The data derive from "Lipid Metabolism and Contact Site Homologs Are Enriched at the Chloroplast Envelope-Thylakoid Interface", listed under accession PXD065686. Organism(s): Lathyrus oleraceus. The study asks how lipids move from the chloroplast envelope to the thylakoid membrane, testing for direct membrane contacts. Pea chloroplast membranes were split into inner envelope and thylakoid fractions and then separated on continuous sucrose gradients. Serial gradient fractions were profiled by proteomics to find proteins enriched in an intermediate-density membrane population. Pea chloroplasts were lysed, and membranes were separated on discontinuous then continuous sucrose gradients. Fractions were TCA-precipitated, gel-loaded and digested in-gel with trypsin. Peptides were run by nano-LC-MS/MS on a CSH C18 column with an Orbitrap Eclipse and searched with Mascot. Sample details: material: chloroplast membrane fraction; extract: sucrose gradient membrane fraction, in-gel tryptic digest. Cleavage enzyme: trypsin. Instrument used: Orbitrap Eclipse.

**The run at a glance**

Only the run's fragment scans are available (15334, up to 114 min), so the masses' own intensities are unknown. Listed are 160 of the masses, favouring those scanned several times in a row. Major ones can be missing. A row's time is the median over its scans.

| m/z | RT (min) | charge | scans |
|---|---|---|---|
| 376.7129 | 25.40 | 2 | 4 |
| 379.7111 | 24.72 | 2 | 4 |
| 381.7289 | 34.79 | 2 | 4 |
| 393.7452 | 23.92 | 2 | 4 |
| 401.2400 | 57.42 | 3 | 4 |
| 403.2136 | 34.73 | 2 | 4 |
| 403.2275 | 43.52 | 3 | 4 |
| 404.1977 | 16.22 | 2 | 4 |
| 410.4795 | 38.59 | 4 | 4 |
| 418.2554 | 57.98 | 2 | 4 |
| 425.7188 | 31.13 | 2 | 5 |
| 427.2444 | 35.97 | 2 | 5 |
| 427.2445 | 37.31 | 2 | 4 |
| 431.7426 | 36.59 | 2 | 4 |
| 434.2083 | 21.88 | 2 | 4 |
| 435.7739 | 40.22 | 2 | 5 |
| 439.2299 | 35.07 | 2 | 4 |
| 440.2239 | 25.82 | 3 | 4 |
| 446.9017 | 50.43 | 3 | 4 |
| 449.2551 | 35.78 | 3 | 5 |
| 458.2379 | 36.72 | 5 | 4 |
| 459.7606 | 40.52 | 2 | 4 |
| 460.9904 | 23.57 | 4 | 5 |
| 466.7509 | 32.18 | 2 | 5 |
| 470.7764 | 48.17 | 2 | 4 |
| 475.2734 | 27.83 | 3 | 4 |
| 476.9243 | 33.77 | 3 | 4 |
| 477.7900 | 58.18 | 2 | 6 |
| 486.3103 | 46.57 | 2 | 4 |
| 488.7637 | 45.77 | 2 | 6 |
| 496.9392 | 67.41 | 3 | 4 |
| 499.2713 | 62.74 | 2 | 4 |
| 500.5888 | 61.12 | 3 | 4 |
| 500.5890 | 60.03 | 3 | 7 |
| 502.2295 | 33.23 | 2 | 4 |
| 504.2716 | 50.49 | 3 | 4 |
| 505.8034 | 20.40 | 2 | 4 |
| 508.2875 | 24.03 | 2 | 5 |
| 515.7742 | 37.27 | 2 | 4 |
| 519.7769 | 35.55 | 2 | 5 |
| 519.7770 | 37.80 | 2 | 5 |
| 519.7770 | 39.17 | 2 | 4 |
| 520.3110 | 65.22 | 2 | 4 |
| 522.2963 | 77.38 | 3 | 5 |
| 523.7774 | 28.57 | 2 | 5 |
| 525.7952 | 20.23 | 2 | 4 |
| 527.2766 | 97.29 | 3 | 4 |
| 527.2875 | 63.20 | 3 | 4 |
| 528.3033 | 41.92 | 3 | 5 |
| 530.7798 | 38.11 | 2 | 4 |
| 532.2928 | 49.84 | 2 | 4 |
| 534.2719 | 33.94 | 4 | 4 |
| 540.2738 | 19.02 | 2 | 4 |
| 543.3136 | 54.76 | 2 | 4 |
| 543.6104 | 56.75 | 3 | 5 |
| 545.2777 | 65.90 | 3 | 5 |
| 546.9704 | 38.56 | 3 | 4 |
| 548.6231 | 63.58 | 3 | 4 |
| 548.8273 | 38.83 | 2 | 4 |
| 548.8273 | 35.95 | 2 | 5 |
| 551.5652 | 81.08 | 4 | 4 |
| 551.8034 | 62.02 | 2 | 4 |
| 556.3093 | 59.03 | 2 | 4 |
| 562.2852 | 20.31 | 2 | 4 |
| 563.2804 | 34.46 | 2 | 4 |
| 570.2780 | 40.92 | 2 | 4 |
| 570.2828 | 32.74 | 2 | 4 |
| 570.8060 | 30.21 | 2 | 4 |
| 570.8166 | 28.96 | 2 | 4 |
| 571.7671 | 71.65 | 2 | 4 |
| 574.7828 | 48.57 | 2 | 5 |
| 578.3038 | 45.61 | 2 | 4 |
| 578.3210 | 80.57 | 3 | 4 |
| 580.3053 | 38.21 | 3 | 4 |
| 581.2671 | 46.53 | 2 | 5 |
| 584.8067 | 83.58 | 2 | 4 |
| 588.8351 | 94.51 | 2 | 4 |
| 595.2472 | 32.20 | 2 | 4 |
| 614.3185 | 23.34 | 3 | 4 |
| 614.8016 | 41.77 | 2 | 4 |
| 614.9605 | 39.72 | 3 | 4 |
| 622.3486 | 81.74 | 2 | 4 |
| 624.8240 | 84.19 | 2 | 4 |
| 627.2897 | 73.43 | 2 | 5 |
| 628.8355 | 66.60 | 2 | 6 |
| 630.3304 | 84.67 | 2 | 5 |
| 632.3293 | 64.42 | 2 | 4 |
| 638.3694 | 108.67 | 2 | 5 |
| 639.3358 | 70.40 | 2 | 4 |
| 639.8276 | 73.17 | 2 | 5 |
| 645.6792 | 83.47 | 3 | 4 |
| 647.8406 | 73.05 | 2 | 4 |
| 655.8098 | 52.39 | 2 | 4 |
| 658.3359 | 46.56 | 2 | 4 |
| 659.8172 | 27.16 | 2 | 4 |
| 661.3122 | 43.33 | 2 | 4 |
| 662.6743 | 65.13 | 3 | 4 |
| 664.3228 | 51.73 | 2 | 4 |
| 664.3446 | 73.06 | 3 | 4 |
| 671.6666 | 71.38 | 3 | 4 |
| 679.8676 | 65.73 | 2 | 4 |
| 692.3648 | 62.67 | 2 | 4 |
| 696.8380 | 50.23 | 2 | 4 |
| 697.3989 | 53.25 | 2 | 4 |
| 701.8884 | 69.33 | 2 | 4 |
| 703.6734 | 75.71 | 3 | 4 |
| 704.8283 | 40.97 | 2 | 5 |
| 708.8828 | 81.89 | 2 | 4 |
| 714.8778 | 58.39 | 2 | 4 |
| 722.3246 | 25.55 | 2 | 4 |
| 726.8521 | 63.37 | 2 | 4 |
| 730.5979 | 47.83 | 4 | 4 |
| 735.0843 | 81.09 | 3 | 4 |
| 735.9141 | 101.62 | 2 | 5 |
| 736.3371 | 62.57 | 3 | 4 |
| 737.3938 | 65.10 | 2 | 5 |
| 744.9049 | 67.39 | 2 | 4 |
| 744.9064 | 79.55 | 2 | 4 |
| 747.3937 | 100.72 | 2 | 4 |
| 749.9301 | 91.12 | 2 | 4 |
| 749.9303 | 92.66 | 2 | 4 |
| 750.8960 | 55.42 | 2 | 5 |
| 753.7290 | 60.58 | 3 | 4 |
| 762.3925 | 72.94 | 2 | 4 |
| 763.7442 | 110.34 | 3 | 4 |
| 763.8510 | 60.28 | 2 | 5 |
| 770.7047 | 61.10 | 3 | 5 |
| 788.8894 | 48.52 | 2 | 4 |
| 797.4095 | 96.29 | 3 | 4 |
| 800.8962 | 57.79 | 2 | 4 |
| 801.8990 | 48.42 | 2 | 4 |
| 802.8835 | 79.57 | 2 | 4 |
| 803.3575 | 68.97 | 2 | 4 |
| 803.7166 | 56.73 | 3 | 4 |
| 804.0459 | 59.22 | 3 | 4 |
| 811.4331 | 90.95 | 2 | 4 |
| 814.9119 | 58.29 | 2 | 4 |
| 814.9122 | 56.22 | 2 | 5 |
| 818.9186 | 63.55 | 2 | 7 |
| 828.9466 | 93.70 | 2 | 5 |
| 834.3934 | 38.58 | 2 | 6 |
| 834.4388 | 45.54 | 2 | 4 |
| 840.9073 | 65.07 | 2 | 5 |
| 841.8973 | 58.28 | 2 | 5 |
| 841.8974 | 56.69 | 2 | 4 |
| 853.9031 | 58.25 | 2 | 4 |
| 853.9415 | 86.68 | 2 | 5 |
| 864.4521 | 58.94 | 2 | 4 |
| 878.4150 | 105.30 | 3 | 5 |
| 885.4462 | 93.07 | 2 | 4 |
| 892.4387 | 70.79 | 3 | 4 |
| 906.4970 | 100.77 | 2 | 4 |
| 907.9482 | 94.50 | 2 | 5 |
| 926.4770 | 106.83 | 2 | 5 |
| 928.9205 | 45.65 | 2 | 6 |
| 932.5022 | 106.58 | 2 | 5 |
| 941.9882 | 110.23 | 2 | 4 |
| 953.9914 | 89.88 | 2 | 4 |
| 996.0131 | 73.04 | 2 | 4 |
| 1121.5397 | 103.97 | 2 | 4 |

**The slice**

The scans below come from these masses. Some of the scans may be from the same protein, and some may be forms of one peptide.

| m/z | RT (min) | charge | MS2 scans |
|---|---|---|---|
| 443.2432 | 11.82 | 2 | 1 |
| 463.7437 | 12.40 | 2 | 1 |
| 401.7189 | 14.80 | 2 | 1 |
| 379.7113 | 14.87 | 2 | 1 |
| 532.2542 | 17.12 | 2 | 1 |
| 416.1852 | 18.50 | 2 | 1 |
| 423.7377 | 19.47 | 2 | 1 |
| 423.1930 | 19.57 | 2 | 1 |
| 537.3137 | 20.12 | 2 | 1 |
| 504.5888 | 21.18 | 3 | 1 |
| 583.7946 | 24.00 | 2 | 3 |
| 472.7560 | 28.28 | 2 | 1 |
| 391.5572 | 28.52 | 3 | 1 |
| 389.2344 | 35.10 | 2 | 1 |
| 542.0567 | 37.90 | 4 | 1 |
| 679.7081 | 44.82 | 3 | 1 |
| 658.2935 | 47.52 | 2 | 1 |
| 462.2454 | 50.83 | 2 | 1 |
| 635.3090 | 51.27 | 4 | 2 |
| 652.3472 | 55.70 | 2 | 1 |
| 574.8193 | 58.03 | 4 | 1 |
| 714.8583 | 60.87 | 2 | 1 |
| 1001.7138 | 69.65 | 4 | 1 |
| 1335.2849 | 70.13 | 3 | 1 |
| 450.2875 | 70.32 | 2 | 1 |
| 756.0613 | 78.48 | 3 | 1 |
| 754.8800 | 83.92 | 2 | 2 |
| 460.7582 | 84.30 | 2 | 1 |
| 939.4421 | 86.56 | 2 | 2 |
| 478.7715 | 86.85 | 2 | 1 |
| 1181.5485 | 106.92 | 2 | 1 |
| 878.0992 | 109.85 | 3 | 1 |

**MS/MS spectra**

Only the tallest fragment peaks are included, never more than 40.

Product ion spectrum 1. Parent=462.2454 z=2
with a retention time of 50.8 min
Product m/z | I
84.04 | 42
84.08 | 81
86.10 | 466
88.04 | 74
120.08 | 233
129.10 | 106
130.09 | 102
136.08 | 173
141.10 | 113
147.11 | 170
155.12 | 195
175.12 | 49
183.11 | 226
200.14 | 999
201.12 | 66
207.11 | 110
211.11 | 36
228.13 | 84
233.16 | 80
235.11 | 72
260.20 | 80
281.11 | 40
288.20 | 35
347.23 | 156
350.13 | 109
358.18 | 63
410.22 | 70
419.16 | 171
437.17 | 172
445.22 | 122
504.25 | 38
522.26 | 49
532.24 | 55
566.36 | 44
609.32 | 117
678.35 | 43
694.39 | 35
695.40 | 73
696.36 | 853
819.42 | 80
Top hit: NISFDSIK [near certain]
Fragment annotation:
147.11	y1+
260.20	y2+
347.23	y3+
609.32	y5+
696.36	y6+
228.13	b2+
129.10	y1-H2O+
130.09	y1-NH3+
678.35	y6-H2O+
211.11	b2-NH3+
200.14	a2+
183.11	internal-IS-H2O
201.12	internal-IS
207.11	internal-SF-CO
235.11	internal-SF
350.13	internal-SFD
437.17	internal-SFDS
84.08	immonium K-NH3
86.10	immonium L/I
88.04	immonium D
120.08	immonium F

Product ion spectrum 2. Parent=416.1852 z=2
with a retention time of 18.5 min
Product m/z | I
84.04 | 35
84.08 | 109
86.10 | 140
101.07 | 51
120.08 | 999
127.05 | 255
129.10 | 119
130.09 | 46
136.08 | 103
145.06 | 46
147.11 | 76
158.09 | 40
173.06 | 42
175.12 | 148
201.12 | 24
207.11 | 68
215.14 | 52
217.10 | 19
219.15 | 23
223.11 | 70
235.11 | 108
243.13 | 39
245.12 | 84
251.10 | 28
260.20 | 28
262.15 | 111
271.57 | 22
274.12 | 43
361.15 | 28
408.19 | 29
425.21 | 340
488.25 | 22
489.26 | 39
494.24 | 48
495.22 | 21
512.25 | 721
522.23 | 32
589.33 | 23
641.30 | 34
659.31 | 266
Top hit: GDFSYSR [near certain]
Fragment annotation:
175.12	y1+
262.15	y2+
425.21	y3+
512.25	y4+
659.31	y5+
173.06	b2+
158.09	y1-NH3+
245.12	y2-NH3+
408.19	y3-NH3+
494.24	y4-H2O+
495.22	y4-NH3+
641.30	y5-H2O+
145.06	a2+
207.11	internal-FS-CO
217.10	internal-FS-H2O
223.11	internal-SY-CO
235.11	internal-FS
251.10	internal-SY
120.08	immonium F
136.08	immonium Y

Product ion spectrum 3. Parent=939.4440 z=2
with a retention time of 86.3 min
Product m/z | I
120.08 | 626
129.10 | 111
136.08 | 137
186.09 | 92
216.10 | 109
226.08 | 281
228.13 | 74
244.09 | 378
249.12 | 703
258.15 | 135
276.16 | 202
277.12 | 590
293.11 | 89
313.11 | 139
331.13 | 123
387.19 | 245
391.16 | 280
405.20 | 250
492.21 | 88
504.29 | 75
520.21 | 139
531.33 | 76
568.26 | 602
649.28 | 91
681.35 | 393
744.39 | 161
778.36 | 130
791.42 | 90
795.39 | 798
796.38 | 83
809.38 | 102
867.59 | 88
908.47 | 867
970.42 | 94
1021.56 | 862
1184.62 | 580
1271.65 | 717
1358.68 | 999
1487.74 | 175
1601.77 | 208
Top hit: FENESSYLLNLYEEK [near certain]
Fragment annotation:
276.16	y2+
405.20	y3+
568.26	y4+
681.35	y5+
795.39	y6+
908.47	y7+
1021.56	y8+
1184.62	y9+
1271.65	y10+
1358.68	y11+
1601.77	y13+
277.12	b2+
391.16	b3+
520.21	b4+
970.42	b8+
129.10	y1-H2O+
258.15	y2-H2O+
387.19	y3-H2O+
778.36	y6-NH3+
249.12	a2+
492.21	a4+
216.10	internal-EN-CO
226.08	internal-EN-H2O
228.13	internal-LN
244.09	internal-EN
293.11	internal-YE
313.11	internal-NES-H2O
331.13	internal-NES
504.29	internal-YLLN
120.08	immonium F
136.08	immonium Y

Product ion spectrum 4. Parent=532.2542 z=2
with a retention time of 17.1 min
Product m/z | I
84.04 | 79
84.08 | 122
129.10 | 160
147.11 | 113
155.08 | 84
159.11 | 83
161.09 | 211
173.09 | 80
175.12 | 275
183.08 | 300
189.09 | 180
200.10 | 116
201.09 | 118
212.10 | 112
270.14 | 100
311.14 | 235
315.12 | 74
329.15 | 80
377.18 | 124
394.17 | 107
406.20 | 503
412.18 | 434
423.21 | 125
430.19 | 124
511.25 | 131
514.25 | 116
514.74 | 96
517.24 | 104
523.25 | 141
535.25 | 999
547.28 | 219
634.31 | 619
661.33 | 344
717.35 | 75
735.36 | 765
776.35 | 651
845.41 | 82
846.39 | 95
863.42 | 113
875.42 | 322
Top hit: TSVDNGLSDR [near certain]
Fragment annotation:
175.12	y1+
377.18	y3+
547.28	y5+
661.33	y6+
776.35	y7+
875.42	y8+
189.09	b2+
270.14	b3-H2O+
161.09	a2+
523.25	parent-H2O++
329.15	internal-VDN

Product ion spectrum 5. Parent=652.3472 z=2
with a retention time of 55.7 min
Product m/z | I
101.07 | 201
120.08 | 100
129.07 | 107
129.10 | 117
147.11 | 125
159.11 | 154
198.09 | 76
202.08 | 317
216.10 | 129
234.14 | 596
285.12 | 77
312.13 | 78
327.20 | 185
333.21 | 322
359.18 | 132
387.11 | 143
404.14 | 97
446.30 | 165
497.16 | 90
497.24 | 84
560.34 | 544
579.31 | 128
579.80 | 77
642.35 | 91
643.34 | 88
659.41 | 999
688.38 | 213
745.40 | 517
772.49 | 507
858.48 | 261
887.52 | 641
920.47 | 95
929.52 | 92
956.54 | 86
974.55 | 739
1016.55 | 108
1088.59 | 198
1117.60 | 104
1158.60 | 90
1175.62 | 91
Top hit: GASNSDIVNLVSK [near certain]
Fragment annotation:
147.11	y1+
234.14	y2+
333.21	y3+
446.30	y4+
560.34	y5+
659.41	y6+
772.49	y7+
887.52	y8+
974.55	y9+
1088.59	y10+
1175.62	y11+
129.07	b2+
216.10	b3+
129.10	y1-H2O+
956.54	y9-H2O+
1158.60	y11-NH3+
579.31	y11-H2O++
579.80	y11-NH3++
198.09	b3-H2O+
312.13	b4-H2O+
101.07	a2+
643.34	parent-H2O++
202.08	internal-SN
327.20	internal-IVN
404.14	internal-SNSD

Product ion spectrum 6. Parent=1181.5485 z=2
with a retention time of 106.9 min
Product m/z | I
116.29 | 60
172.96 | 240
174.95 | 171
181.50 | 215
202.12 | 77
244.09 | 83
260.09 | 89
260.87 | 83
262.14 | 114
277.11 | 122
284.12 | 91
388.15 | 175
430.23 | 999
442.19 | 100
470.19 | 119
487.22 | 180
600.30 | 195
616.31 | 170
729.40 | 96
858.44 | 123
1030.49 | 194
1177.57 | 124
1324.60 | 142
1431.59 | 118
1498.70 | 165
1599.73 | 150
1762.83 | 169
Top hit: SGDQVLYTSSFFGDELWPADK [near certain]
Fragment annotation:
262.14	y2+
430.23	y4+
616.31	y5+
729.40	y6+
858.44	y7+
1030.49	y9+
1177.57	y10+
1324.60	y11+
1498.70	y13+
1599.73	y14+
1762.83	y15+
260.09	b3+
388.15	b4+
487.22	b5+
600.30	b6+
470.19	b5-NH3+
244.09	internal-DQ
284.12	internal-PAD

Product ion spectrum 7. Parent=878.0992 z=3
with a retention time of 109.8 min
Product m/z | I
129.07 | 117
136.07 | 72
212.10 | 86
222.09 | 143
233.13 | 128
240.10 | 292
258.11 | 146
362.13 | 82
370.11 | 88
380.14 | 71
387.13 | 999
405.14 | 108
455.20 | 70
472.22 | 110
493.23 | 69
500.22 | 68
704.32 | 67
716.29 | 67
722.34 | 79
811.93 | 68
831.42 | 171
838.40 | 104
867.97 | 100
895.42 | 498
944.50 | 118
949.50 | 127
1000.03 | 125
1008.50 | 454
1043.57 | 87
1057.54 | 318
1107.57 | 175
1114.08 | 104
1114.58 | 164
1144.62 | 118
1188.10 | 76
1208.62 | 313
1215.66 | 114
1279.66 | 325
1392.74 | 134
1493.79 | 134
Top hit: no reliable match
Seems to contain ions of: EQM[+15.9949]IDTYLQTLATVLGSM[+15.9949]EEAKK/3 at m/z 877.77, with b2+ 258.11, b3+ 405.14, y7+ 838.40, y8+ 895.42, y9+ 1008.50, y10+ 1107.57, y11+ 1208.62, y12+ 1279.66, y13+ 1392.74, y14+ 1493.79

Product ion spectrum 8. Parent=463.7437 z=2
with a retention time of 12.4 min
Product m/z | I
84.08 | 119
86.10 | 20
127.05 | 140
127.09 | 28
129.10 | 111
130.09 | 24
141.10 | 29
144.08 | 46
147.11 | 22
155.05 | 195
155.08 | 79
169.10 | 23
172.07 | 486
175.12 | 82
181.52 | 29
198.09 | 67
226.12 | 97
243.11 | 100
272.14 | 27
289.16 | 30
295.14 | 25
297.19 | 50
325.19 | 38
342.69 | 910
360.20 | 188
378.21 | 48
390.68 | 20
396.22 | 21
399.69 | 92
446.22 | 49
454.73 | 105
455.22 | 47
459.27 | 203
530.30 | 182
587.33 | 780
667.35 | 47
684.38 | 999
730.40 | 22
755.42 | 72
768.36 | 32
Top hit: NQPQINGR [very likely]
Fragment annotation:
175.12	y1+
459.27	y4+
587.33	y5+
684.38	y6+
342.69	y6++
243.11	b2+
667.35	y6-NH3+
144.08	internal-NG-CO
172.07	internal-NG
226.12	internal-QP
86.10	immonium L/I

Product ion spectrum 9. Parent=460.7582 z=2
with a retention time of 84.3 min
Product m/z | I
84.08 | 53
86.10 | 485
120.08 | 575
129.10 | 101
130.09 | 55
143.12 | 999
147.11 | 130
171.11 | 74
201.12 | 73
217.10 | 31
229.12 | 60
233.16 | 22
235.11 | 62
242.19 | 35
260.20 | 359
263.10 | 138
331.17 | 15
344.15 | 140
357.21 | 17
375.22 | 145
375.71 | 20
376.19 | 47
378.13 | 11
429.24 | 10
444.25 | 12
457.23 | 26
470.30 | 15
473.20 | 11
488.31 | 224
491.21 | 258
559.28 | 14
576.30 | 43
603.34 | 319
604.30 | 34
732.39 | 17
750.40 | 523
Top hit: GLFDIDLK [near certain]
Fragment annotation:
147.11	y1+
260.20	y2+
375.22	y3+
488.31	y4+
603.34	y5+
750.40	y6+
375.71	y6++
171.11	b2+
129.10	y1-H2O+
130.09	y1-NH3+
242.19	y2-H2O+
357.21	y3-H2O+
470.30	y4-H2O+
732.39	y6-H2O+
143.12	a2+
201.12	internal-DI-CO
229.12	internal-DI
235.11	internal-FD-CO
263.10	internal-FD
344.15	internal-DID
376.19	internal-LFD
457.23	internal-DIDL
491.21	internal-FDID
84.08	immonium K-NH3
86.10	immonium L/I
120.08	immonium F

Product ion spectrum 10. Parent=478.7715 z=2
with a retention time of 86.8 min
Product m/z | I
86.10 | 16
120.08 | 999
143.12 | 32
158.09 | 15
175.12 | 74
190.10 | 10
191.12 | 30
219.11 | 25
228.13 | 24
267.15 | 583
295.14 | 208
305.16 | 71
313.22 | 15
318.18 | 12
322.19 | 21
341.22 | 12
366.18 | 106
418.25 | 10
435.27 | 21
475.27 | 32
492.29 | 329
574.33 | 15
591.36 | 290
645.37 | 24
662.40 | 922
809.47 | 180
Top hit: FFAVGLFR [near certain]
Fragment annotation:
175.12	y1+
322.19	y2+
435.27	y3+
492.29	y4+
591.36	y5+
662.40	y6+
809.47	y7+
295.14	b2+
366.18	b3+
158.09	y1-NH3+
305.16	y2-NH3+
418.25	y3-NH3+
475.27	y4-NH3+
574.33	y5-NH3+
645.37	y6-NH3+
267.15	a2+
191.12	internal-FA-CO
219.11	internal-FA
228.13	internal-AVG
318.18	internal-FAV
341.22	internal-AVGL
86.10	immonium L/I
120.08	immonium F

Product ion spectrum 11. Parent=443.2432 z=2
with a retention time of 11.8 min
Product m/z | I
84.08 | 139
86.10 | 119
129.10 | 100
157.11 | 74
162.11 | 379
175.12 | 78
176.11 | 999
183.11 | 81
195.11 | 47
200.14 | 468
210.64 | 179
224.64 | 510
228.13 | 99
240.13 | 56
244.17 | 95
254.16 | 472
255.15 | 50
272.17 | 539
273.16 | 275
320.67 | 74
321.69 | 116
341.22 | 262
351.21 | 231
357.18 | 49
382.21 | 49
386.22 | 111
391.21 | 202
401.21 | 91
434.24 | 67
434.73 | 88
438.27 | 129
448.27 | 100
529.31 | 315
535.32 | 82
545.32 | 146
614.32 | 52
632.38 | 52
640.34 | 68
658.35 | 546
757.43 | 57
Top hit: NLEKEPR [near certain]
Fragment annotation:
175.12	y1+
272.17	y2+
401.21	y3+
529.31	y4+
658.35	y5+
386.22	y6++
228.13	b2+
357.18	b3+
614.32	b5+
157.11	y1-H2O+
255.15	y2-NH3+
640.34	y5-H2O+
320.67	y5-H2O++
200.14	a2+
434.24	parent-H2O++
434.73	parent-NH3++
84.08	immonium K-NH3
86.10	immonium L/I
Probable co-eluting peptide: RPPPPPPK/2 at m/z 443.27, with y2+ 244.17, b2+ 254.16, y3+ 341.22, b3+ 351.21, y4+ 438.27, b4+ 448.27, y5+ 535.32, b5+ 545.32, y6+ 632.38

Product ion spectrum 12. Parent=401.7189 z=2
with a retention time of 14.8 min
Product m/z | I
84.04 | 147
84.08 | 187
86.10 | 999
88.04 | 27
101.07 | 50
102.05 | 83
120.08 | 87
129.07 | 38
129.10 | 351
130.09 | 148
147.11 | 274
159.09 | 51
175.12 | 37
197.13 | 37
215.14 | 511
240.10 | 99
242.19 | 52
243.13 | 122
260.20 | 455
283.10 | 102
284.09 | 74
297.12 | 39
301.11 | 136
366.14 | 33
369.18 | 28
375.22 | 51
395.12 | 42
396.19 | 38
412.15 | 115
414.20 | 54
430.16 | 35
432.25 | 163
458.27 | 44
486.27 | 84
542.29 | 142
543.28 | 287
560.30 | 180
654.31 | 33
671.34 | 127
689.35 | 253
Top hit: LEQGDLK [near certain]
Fragment annotation:
147.11	y1+
260.20	y2+
375.22	y3+
432.25	y4+
560.30	y5+
689.35	y6+
243.13	b2+
129.10	y1-H2O+
130.09	y1-NH3+
242.19	y2-H2O+
542.29	y5-H2O+
543.28	y5-NH3+
671.34	y6-H2O+
215.14	a2+
301.11	internal-QGD
414.20	internal-QGDL
430.16	internal-EQGD
84.04	immonium E-H2O
84.08	immonium K-NH3
86.10	immonium L/I
88.04	immonium D
101.07	immonium Q
102.05	immonium E

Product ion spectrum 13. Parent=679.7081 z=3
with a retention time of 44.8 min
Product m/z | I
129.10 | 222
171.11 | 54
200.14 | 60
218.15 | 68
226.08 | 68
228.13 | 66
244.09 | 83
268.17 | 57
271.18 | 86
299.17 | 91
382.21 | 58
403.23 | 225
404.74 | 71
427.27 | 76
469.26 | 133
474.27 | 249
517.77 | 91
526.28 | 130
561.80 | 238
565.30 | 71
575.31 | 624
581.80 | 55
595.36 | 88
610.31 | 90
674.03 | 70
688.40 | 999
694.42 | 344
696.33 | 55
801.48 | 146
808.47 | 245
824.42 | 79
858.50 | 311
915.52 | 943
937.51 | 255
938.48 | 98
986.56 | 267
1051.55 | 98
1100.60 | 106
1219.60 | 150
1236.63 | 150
Top hit: LGGAKPAVNENAGGIITAGQAK [near certain]
Fragment annotation:
218.15	y2+
403.23	y4+
474.27	y5+
575.31	y6+
688.40	y7+
801.48	y8+
858.50	y9+
915.52	y10+
986.56	y11+
1100.60	y12+
171.11	b2+
228.13	b3+
299.17	b4+
427.27	b5+
595.36	b7+
694.42	b8+
808.47	b9+
404.74	b9++
937.51	b10+
469.26	b10++
1051.55	b11+
526.28	b11++
561.80	b12++
1236.63	b14+
129.10	y1-H2O+
517.77	b11-NH3++
581.80	b13-NH3++
1219.60	b14-NH3+
610.31	b14-NH3++
200.14	a3+
271.18	a4+
674.03	parent-NH3+++
226.08	internal-NE-H2O
244.09	internal-NE
268.17	internal-PAV
382.21	internal-PAVN

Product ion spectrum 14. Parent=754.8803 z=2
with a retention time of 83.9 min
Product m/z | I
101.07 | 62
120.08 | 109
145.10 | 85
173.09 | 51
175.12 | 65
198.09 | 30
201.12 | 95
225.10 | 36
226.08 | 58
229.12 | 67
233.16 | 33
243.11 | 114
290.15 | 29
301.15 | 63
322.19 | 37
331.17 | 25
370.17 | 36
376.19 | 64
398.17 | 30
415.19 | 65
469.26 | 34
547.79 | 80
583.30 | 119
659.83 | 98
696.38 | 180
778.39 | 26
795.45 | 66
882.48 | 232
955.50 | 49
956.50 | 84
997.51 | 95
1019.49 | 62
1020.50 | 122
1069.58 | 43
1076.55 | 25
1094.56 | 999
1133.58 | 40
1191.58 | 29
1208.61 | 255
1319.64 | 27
Top hit: TAQNPDSVINFFR [near certain]
Fragment annotation:
175.12	y1+
322.19	y2+
469.26	y3+
583.30	y4+
696.38	y5+
795.45	y6+
882.48	y7+
997.51	y8+
1094.56	y9+
547.79	y9++
1208.61	y10+
173.09	b2+
301.15	b3+
415.19	b4+
1076.55	y9-H2O+
1191.58	y10-NH3+
1319.64	y11-NH3+
659.83	y11-H2O++
398.17	b4-NH3+
145.10	a2+
243.11	internal-QN
101.07	immonium Q
120.08	immonium F

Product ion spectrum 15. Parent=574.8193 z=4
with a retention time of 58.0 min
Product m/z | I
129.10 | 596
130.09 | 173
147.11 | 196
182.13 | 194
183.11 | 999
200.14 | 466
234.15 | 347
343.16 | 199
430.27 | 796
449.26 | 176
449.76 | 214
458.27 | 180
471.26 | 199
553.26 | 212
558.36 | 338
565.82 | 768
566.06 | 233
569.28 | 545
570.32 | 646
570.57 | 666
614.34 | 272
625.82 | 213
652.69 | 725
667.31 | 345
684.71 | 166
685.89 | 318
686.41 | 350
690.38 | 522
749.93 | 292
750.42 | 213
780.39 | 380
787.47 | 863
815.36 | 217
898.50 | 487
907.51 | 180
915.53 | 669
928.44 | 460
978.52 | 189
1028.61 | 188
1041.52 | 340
Top hit: QVLDDNLKNDLIQTQKPVSK [near certain]
Fragment annotation:
147.11	y1+
234.15	y2+
430.27	y4+
558.36	y5+
787.47	y7+
915.53	y8+
458.27	y8++
1028.61	y9+
685.89	y12++
749.93	y13++
614.34	y16+++
978.52	y17++
652.69	y17+++
690.38	y18+++
129.10	y1-H2O+
130.09	y1-NH3+
898.50	y8-NH3+
449.26	y8-H2O++
449.76	y8-NH3++
553.26	b5-H2O+
667.31	b6-H2O+
780.39	b7-H2O+
569.28	b10-H2O++
625.82	b11-H2O++
200.14	a2+
570.32	parent-H2O++++
570.57	parent-NH3++++
343.16	internal-DNL
471.26	internal-DNLK

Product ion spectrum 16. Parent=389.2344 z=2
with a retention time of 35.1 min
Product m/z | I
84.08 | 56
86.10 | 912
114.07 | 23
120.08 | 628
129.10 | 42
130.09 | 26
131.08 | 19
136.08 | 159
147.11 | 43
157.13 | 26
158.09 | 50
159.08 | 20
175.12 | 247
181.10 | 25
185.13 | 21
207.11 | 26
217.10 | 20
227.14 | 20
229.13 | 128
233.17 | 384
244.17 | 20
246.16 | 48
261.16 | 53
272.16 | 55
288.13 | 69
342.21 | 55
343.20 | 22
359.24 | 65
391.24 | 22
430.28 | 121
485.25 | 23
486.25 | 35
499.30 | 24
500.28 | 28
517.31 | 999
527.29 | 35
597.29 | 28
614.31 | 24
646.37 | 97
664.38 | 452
Top hit: IFSAIAR [near certain]
Fragment annotation:
175.12	y1+
246.16	y2+
359.24	y3+
430.28	y4+
517.31	y5+
664.38	y6+
261.16	b2+
158.09	y1-NH3+
229.13	y2-NH3+
342.21	y3-NH3+
499.30	y5-H2O+
500.28	y5-NH3+
646.37	y6-H2O+
233.17	a2+
131.08	internal-SA-CO
157.13	internal-AI-CO
159.08	internal-SA
185.13	internal-AI
272.16	internal-SAI
343.20	internal-SAIA
86.10	immonium L/I
120.08	immonium F

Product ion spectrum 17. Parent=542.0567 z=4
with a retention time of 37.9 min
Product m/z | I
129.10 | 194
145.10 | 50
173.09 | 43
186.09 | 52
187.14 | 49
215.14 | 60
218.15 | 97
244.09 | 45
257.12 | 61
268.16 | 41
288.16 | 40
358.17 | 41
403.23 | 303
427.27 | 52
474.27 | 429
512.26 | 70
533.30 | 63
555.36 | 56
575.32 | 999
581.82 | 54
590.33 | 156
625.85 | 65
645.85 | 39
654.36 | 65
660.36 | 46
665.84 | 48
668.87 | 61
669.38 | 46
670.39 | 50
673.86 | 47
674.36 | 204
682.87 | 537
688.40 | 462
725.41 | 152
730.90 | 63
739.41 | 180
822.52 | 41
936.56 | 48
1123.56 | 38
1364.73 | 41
Against scan 13, the neutral mass is about 128.10 Da heavier. Shared peaks include that scan's y2+, y4+, y5+, y6+ and y7+. Shifted by that mass, divided by the ion's charge: that scan's b4+ to 427.27 (b5+ here), b5+ to 555.36 (b6+ here), b8+ to 822.52 (b9+ here), b9+ to 936.56 (b10+ here), b10++ to 533.30 (b11++ here).
Top hit: KLGGAKPAVNENAGGIITAGQAK [near certain]
Fragment annotation:
218.15	y2+
403.23	y4+
474.27	y5+
575.32	y6+
288.16	y6++
688.40	y7+
427.27	b5+
555.36	b6+
822.52	b9+
936.56	b10+
533.30	b11++
590.33	b12++
625.85	b13++
654.36	b14++
1364.73	b15+
682.87	b15++
739.41	b16++
129.10	y1-H2O+
670.39	y7-H2O+
581.82	b12-NH3++
645.85	b14-NH3++
673.86	b15-H2O++
674.36	b15-NH3++
730.90	b16-NH3++
145.10	internal-TA-CO
173.09	internal-TA
186.09	internal-NA
187.14	internal-IT-CO
215.14	internal-IT
244.09	internal-NE
257.12	internal-AGQ
268.16	internal-PAV
358.17	internal-TAGQ

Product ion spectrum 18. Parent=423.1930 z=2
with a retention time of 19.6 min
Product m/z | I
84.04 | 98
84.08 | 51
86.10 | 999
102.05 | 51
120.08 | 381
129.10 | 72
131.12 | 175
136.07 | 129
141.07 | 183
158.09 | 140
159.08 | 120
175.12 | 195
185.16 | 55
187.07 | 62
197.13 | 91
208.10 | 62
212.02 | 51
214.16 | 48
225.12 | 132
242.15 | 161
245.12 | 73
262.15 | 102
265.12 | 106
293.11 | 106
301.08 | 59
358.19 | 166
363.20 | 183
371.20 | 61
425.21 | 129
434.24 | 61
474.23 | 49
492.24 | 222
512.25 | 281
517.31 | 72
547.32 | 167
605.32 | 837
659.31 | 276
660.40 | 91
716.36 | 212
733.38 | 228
Top hit: GEFSYSR [near certain]
Fragment annotation:
175.12	y1+
262.15	y2+
425.21	y3+
512.25	y4+
659.31	y5+
187.07	b2+
158.09	y1-NH3+
245.12	y2-NH3+
159.08	a2+
84.04	immonium E-H2O
102.05	immonium E
120.08	immonium F
136.07	immonium Y
Probable co-eluting peptide: IQLETSR/2 at m/z 423.74, with b2+ 242.15, y3+ 363.20, y4+ 492.24, y5+ 605.32, y6+ 733.38

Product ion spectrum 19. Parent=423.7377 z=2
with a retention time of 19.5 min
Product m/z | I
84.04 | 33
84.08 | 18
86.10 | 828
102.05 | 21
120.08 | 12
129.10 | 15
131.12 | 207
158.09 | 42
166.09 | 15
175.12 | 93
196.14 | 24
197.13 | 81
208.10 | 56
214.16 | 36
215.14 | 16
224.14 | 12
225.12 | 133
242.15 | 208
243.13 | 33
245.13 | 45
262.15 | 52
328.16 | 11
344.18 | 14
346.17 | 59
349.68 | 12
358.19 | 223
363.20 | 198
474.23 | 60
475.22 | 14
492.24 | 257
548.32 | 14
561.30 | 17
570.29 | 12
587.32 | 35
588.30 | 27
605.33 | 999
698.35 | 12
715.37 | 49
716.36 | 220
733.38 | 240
Top hit: IQLETSR [near certain]
Fragment annotation:
175.12	y1+
262.15	y2+
363.20	y3+
492.24	y4+
605.33	y5+
733.38	y6+
242.15	b2+
158.09	y1-NH3+
245.13	y2-NH3+
346.17	y3-NH3+
474.23	y4-H2O+
475.22	y4-NH3+
587.32	y5-H2O+
588.30	y5-NH3+
715.37	y6-H2O+
716.36	y6-NH3+
358.19	y6-H2O++
224.14	b2-H2O+
225.12	b2-NH3+
214.16	a2+
215.14	internal-LE-CO
243.13	internal-LE
344.18	internal-LET
84.04	immonium E-H2O
86.10	immonium L/I
102.05	immonium E

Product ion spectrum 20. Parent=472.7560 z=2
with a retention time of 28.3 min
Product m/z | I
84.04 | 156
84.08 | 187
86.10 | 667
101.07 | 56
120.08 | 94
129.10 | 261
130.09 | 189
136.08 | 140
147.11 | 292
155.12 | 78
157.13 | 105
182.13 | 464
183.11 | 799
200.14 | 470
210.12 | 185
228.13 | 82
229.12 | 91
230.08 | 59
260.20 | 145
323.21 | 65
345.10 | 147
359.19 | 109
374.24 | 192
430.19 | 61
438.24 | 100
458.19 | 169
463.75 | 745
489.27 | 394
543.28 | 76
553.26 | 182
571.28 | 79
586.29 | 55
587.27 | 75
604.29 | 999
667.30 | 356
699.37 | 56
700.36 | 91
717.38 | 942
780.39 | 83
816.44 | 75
Top hit: QVLDDNLK [near certain]
Fragment annotation:
147.11	y1+
260.20	y2+
374.24	y3+
489.27	y4+
604.29	y5+
717.38	y6+
359.19	y6++
816.44	y7+
228.13	b2+
571.28	b5+
129.10	y1-H2O+
130.09	y1-NH3+
586.29	y5-H2O+
587.27	y5-NH3+
699.37	y6-H2O+
700.36	y6-NH3+
210.12	b2-H2O+
323.21	b3-H2O+
438.24	b4-H2O+
553.26	b5-H2O+
667.30	b6-H2O+
780.39	b7-H2O+
101.07	a1+
200.14	a2+
543.28	a5+
463.75	parent-H2O++
229.12	internal-LD
230.08	internal-DN
345.10	internal-DDN
458.19	internal-LDDN
84.04	immonium Q-NH3
84.08	immonium K-NH3
86.10	immonium L/I

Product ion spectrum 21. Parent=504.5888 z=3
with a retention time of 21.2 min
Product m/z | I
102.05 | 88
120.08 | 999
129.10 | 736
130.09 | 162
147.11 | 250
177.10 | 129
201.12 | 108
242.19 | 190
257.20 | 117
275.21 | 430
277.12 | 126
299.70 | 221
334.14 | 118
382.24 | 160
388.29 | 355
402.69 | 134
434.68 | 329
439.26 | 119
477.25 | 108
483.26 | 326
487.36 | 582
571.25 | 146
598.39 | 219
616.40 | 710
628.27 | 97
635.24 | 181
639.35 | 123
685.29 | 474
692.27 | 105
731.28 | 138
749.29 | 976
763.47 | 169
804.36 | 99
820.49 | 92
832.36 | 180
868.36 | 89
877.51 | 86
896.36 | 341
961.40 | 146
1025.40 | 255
Top hit: SM[+15.9949]REDGGFEVIKK [near certain]
Fragment annotation:
147.11	y1+
275.21	y2+
388.29	y3+
487.36	y4+
616.40	y5+
763.47	y6+
382.24	y6++
820.49	y7+
877.51	y8+
439.26	y8++
639.35	y11++
635.24	b5+
692.27	b6+
749.29	b7+
896.36	b8+
1025.40	b9+
129.10	y1-H2O+
130.09	y1-NH3+
257.20	y2-H2O+
598.39	y5-H2O+
299.70	y5-H2O++
571.25	b5-CH4SO+
628.27	b6-CH4SO+
685.29	b7-CH4SO+
731.28	b7-H2O+
832.36	b8-CH4SO+
961.40	b9-CH4SO+
868.36	a8+
483.26	parent-CH4SO+++
242.19	internal-IK
277.12	internal-FE
334.14	internal-GFE
102.05	immonium E
120.08	immonium F

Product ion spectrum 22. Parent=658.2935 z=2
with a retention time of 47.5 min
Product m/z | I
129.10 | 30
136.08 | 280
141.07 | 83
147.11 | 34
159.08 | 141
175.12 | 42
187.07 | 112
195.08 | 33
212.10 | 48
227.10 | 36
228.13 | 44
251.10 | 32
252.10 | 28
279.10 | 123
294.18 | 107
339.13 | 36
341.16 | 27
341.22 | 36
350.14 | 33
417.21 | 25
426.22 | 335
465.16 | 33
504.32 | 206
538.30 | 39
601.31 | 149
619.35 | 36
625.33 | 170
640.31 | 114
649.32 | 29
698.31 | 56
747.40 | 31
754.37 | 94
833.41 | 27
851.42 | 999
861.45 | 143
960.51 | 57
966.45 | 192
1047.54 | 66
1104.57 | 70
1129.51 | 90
Top hit: GEYDPESSLYR [near certain]
Fragment annotation:
175.12	y1+
538.30	y4+
625.33	y5+
754.37	y6+
851.42	y7+
426.22	y7++
966.45	y8+
1129.51	y9+
187.07	b2+
350.14	b3+
465.16	b4+
833.41	y7-H2O+
417.21	y7-H2O++
159.08	a2+
227.10	internal-PE
251.10	internal-YD-CO
279.10	internal-YD
136.08	immonium Y
Probable co-eluting peptide: NPGSVNQDPIFK/2 at m/z 658.33, with y1+ 147.11, b2+ 212.10, y2+ 294.18, y4+ 504.32, y5+ 619.35, y6+ 747.40, y7+ 861.45, y8+ 960.51, y9+ 1047.54, y10+ 1104.57

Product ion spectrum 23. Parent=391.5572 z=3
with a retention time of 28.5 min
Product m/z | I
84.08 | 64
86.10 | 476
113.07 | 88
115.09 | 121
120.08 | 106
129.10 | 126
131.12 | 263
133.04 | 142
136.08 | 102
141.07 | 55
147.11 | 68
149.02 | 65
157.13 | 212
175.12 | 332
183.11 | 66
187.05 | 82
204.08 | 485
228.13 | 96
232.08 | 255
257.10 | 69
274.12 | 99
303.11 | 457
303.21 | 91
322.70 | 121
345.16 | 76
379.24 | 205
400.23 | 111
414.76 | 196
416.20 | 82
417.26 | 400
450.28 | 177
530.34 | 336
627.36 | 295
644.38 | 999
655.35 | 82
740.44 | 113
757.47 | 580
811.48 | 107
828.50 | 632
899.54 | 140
Top hit: LC[+57.0215]AALNINKR [near certain]
Fragment annotation:
175.12	y1+
303.21	y2+
417.26	y3+
530.34	y4+
644.38	y5+
322.70	y5++
757.47	y6+
379.24	y6++
828.50	y7+
414.76	y7++
899.54	y8+
450.28	y8++
274.12	b2+
345.16	b3+
416.20	b4+
400.23	y3-NH3+
627.36	y5-NH3+
740.44	y6-NH3+
811.48	y7-NH3+
204.08	internal-C[+57.0215]A-CO
228.13	internal-LN
232.08	internal-C[+57.0215]A
303.11	internal-C[+57.0215]AA
84.08	immonium K-NH3
86.10	immonium L/I
133.04	immonium C(cam)

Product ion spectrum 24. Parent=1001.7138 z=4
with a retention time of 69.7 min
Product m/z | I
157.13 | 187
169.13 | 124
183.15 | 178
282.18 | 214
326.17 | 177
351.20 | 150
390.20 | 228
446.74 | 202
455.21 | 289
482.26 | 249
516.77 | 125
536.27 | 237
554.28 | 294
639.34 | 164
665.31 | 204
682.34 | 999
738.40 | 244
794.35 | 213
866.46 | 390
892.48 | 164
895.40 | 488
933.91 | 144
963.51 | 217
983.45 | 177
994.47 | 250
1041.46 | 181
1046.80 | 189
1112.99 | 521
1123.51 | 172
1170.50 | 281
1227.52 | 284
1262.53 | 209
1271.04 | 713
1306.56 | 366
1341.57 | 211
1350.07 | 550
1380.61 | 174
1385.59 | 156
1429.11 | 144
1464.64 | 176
Top hit: ALPVEEVQPLASASASNDGSDVEN[+0.9840]NKEQEVTEESNTSK [toss-up]; or ALPVEEVQPLASASASNDGSDVENN[+0.9840]KEQEVTEESNTSK [toss-up]
Fragment annotation, assuming the first:
536.27	y5+
665.31	y6+
794.35	y7+
895.40	y8+
994.47	y9+
1123.51	y10+
1380.61	y12+
933.91	y16++
983.45	y17++
1112.99	y20++
1170.50	y21++
1227.52	y22++
1271.04	y23++
1306.56	y24++
1350.07	y25++
1385.59	y26++
1429.11	y27++
1464.64	y28++
1046.80	y30+++
282.18	b3+
639.34	b6+
738.40	b7+
866.46	b8+
963.51	b9+
1262.53	y23-NH3++
1341.57	y25-NH3++
157.13	a2+
326.17	internal-PVE
455.21	internal-PVEE
554.28	internal-PVEEV
682.34	internal-PVEEVQ

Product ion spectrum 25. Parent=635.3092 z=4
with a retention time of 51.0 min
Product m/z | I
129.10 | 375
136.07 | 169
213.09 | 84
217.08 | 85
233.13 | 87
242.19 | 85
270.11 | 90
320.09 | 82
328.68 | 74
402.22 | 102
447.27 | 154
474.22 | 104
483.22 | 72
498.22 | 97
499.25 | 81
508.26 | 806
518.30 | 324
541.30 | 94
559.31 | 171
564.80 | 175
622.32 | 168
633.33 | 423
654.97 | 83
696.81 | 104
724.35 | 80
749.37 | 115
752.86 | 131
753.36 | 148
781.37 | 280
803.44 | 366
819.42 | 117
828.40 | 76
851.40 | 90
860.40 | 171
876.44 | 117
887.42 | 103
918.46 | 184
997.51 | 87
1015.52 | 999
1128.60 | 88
Top hit: no reliable match

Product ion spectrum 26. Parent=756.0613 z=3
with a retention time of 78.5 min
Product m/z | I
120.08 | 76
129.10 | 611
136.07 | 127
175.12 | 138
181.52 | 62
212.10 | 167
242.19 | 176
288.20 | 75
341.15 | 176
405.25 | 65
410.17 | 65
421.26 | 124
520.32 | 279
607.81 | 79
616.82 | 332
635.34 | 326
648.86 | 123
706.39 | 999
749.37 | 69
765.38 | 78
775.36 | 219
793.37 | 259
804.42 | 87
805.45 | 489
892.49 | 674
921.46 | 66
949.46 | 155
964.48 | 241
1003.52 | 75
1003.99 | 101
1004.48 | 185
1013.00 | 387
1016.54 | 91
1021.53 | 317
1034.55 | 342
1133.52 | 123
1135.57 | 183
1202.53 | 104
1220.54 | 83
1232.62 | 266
Top hit: IKPPPIDDGTPNESVADVFVR [near certain]
Fragment annotation:
175.12	y1+
421.26	y3+
520.32	y4+
635.34	y5+
706.39	y6+
805.45	y7+
892.49	y8+
1021.53	y9+
1135.57	y10+
1232.62	y11+
616.82	y11++
964.48	y18++
1013.00	y19++
242.19	b2+
1034.55	b10+
1003.52	y9-H2O+
607.81	y11-H2O++
1003.99	y19-H2O++
1004.48	y19-NH3++
1016.54	b10-H2O+
212.10	internal-PN
341.15	internal-PNE
405.25	internal-PPPI
120.08	immonium F

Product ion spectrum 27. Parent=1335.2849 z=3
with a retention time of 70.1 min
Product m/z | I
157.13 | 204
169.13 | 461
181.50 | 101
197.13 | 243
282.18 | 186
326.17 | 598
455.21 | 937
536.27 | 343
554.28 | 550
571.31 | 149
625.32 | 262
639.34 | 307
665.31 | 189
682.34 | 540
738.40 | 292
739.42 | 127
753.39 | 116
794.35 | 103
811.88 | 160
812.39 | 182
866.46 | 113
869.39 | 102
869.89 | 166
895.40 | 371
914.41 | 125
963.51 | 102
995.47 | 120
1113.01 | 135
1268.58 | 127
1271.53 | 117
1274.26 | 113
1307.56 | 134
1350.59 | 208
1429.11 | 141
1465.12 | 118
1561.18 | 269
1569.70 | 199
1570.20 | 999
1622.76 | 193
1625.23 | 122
Top hit: ALPVEEVQPLASASASNDGSDVEN[+0.9840]NKEQEVTEESNTSK [likely]; or ALPVEEVQPLASASASN[+0.9840]DGSDVENNKEQEVTEESNTSK [long shot]
Fragment annotation, assuming the first:
536.27	y5+
665.31	y6+
794.35	y7+
895.40	y8+
1622.76	y14+
811.88	y14++
869.39	y15++
1113.01	y20++
1429.11	y27++
1569.70	y30++
282.18	b3+
639.34	b6+
738.40	b7+
866.46	b8+
963.51	b9+
1561.18	y30-NH3++
1625.23	y31-NH3++
157.13	a2+
326.17	internal-PVE
455.21	internal-PVEE
554.28	internal-PVEEV
682.34	internal-PVEEVQ
812.39	y14++ isotope
869.89	y15++ isotope

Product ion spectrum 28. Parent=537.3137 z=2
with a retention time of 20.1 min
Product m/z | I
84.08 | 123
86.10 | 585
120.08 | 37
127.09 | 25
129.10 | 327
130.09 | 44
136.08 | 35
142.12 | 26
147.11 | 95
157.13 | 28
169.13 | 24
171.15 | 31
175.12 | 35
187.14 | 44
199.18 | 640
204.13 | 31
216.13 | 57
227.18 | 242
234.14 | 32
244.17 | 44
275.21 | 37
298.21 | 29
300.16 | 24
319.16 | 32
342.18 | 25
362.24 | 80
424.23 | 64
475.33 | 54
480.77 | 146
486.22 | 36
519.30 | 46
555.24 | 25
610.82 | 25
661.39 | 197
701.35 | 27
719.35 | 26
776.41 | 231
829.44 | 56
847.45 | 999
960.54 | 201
Top hit: ILADGELSKK [near certain]
Fragment annotation:
147.11	y1+
275.21	y2+
362.24	y3+
475.33	y4+
661.39	y6+
776.41	y7+
847.45	y8+
424.23	y8++
960.54	y9+
480.77	y9++
227.18	b2+
298.21	b3+
129.10	y1-H2O+
130.09	y1-NH3+
829.44	y8-H2O+
199.18	a2+
216.13	internal-SK
300.16	internal-LAD
84.08	immonium K-NH3
86.10	immonium L/I

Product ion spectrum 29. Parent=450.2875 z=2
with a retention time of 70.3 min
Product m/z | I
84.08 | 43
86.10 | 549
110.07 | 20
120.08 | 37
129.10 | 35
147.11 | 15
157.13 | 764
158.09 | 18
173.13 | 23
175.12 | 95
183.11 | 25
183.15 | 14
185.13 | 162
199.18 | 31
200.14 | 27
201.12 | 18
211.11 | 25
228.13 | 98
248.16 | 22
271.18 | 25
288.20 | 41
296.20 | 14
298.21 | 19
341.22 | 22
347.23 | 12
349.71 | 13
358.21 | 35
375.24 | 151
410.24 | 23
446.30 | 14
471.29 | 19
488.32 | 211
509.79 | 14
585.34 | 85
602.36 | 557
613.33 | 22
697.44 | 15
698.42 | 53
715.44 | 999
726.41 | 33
Top hit: AILNLSLR [near certain]
Fragment annotation:
175.12	y1+
288.20	y2+
375.24	y3+
488.32	y4+
602.36	y5+
715.44	y6+
185.13	b2+
298.21	b3+
158.09	y1-NH3+
271.18	y2-NH3+
358.21	y3-NH3+
471.29	y4-NH3+
585.34	y5-NH3+
697.44	y6-H2O+
698.42	y6-NH3+
349.71	y6-NH3++
157.13	a2+
173.13	internal-LS-CO
183.11	internal-LS-H2O
200.14	internal-LN-CO
201.12	internal-LS
228.13	internal-LN
341.22	internal-ILN
86.10	immonium L/I

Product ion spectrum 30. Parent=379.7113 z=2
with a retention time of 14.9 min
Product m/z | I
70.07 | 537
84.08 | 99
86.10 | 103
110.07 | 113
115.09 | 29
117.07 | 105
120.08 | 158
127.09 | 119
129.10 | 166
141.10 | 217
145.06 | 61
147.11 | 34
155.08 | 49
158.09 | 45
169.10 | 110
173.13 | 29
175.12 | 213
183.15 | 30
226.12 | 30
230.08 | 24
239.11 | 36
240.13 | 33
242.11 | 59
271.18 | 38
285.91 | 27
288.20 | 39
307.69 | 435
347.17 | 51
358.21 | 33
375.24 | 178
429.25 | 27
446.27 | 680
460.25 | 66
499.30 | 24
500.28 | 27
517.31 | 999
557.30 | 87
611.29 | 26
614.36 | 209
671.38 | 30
Top hit: SGPAASLR [near certain]
Fragment annotation:
175.12	y1+
288.20	y2+
375.24	y3+
446.27	y4+
517.31	y5+
614.36	y6+
307.69	y6++
671.38	y7+
145.06	b2+
242.11	b3+
158.09	y1-NH3+
271.18	y2-NH3+
358.21	y3-NH3+
429.25	y4-NH3+
499.30	y5-H2O+
500.28	y5-NH3+
117.07	a2+
127.09	internal-GP-CO
141.10	internal-PA-CO
155.08	internal-GP
169.10	internal-PA
226.12	internal-GPA
240.13	internal-PAA
70.07	immonium P
86.10	immonium L/I

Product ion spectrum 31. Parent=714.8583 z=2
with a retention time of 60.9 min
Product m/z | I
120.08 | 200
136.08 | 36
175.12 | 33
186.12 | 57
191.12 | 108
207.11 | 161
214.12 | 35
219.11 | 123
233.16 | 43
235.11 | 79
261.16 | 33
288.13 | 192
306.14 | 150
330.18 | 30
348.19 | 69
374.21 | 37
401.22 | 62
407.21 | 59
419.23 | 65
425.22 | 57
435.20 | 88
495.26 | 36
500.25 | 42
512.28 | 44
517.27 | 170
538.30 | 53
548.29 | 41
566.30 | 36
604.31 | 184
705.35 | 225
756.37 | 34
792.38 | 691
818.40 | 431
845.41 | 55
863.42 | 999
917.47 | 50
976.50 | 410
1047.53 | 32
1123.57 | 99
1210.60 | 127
Top hit: FASFLASTSPSASR [near certain]
Fragment annotation:
175.12	y1+
517.27	y5+
604.31	y6+
705.35	y7+
792.38	y8+
863.42	y9+
976.50	y10+
1123.57	y11+
1210.60	y12+
219.11	b2+
306.14	b3+
500.25	y5-NH3+
845.41	y9-H2O+
288.13	b3-H2O+
435.20	b4-H2O+
548.29	b5-H2O+
191.12	a2+
207.11	internal-SF-CO
233.16	internal-FL-CO
235.11	internal-SF
261.16	internal-FL
330.18	internal-SFL-H2O
348.19	internal-SFL
419.23	internal-ASFL
120.08	immonium F

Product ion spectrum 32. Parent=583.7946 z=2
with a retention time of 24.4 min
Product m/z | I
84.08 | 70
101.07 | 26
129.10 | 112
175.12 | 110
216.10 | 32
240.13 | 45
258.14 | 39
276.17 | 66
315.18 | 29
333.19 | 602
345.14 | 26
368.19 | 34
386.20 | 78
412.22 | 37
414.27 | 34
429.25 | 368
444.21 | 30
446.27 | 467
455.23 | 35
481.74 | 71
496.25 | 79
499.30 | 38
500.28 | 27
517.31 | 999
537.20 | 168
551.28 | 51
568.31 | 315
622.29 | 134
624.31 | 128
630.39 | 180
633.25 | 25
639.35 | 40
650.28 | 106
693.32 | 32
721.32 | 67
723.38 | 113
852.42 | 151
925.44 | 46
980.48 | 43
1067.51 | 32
Top hit: VSQEVQSFSR [very likely]
Fragment annotation:
175.12	y1+
496.25	y4+
624.31	y5+
723.38	y6+
852.42	y7+
980.48	y8+
1067.51	y9+
444.21	b4+
481.74	y8-H2O++
101.07	immonium Q

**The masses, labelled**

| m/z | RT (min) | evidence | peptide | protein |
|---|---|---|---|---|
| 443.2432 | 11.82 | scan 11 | NLEKEPR | ALBINO3-like protein 1 (A0A9D4WQV0) |
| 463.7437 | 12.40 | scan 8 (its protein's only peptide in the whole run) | NQPQINGR | Uncharacterized protein (A0A9D5B2X5) (rests on one peptide) |
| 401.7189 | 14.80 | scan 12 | LEQGDLK | Protein ACTIVITY OF BC1 COMPLEX KINASE 8 (A0A9D4WR81) |
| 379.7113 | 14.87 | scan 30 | SGPAASLR | DUF7880 domain-containing protein (A0A9D4WKL1) |
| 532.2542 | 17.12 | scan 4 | TSVDNGLSDR | Phosphoglycerate mutase family protein (A0A9D4X9C5) |
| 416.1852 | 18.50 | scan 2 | GDFSYSR | Protein THYLAKOID FORMATION1 (A0A9D5A1L5) |
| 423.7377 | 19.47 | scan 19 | IQLETSR | PPF-1 |
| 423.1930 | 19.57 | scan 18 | GEFSYSR | a variant or close relative of Protein THYLAKOID FORMATION1 (A0A9D5A1L5) |
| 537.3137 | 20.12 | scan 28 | ILADGELSKK | RPL15 |
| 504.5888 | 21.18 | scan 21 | SM[+15.9949]REDGGFEVIKK | GS2 |
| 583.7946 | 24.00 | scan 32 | VSQEVQSFSR | PPF-1 |
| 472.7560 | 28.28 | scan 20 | QVLDDNLK | ALBINO3-like protein 1 (A0A9D4WQV0) |
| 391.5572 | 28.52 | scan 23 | LC[+57.0215]AALNINKR | Protein THYLAKOID FORMATION1 (A0A9D5A1L5) |
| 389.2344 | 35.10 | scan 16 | IFSAIAR | rpl14 |
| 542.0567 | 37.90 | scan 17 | KLGGAKPAVNENAGGIITAGQAK | PPF-1 |
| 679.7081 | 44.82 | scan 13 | LGGAKPAVNENAGGIITAGQAK | PPF-1 |
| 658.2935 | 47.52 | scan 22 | GEYDPESSLYR | Protein PLASTID TRANSCRIPTIONALLY ACTIVE 10 (A0A9D5AHM6) |
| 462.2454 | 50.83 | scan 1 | NISFDSIK | Protein-S-isoprenylcysteine O-methyltransferase (A0A9D4XKX7) |
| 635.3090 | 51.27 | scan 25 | not assigned | - |
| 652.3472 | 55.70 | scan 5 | GASNSDIVNLVSK | mTERF protein (A0A9D4XPB4) |
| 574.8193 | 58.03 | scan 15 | QVLDDNLKNDLIQTQKPVSK | ALBINO3-like protein 1 (A0A9D4WQV0) |
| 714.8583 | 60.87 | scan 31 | FASFLASTSPSASR | Small multi-drug export (A0A9D4YIX2) |
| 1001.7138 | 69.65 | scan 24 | ALPVEEVQPLASASASNDGSDVEN[+0.9840]NKEQEVTEESNTSK (site uncertain) | PPF-1 |
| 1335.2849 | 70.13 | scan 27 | ALPVEEVQPLASASASNDGSDVEN[+0.9840]NKEQEVTEESNTSK (uncertain) | PPF-1, if the peptide is right |
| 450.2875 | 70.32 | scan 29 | AILNLSLR | GS2 |
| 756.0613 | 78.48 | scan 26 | IKPPPIDDGTPNESVADVFVR | Phosphoglycerate mutase family protein (A0A9D4X9C5) |
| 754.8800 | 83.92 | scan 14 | TAQNPDSVINFFR | mTERF protein (A0A9D4XPB4) |
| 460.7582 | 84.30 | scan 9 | GLFDIDLK | a variant or close relative of Protein ACTIVITY OF BC1 COMPLEX KINASE 8 (A0A9D4WR81) |
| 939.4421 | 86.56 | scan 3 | FENESSYLLNLYEEK | mTERF protein (A0A9D4XPB4) |
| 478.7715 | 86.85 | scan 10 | FFAVGLFR | Protein THYLAKOID FORMATION1 (A0A9D5A1L5) |
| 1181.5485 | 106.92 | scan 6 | SGDQVLYTSSFFGDELWPADK | Rubredoxin family protein (A0A9D4YKM3) |
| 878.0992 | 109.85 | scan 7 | not assigned | - |

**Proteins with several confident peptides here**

- Scans 2, 10, 18 and 23: 4 peptides of Protein THYLAKOID FORMATION1 (KIW84_075194, A0A9D5A1L5) or of its close relatives.
- Scans 3, 5 and 14: 3 peptides of mTERF protein (KIW84_030751, A0A9D4XPB4). These scans cover residues 101-113, 152-164 and 386-400 of its 413 residues.
- Scans 4 and 26: 2 peptides of Phosphoglycerate mutase family protein (KIW84_041825, A0A9D4X9C5). These scans cover residues 113-122 and 208-228 of its 308 residues.
- Scans 9 and 12: 2 peptides of Protein ACTIVITY OF BC1 COMPLEX KINASE 8 (KIW84_052102, A0A9D4WR81) or of its close relatives.
- Scans 11, 15 and 20: 3 peptides of ALBINO3-like protein 1 (KIW84_052808, A0A9D4WQV0). These scans cover residues 356-375 and 501-507 of its 531 residues.
- Scans 13, 17, 19, 24 and 32: 5 peptides of Inner membrane protein PPF-1, chloroplastic (PPF-1, Q9FY06). These scans cover residues 168-174, 332-354 and 382-429 of its 442 residues. Scan 27 may belong here too.
- Scans 21 and 29: 2 peptides of Glutamine synthetase leaf isozyme, chloroplastic (GS2, P08281). These scans cover residues 314-334 of its 430 residues.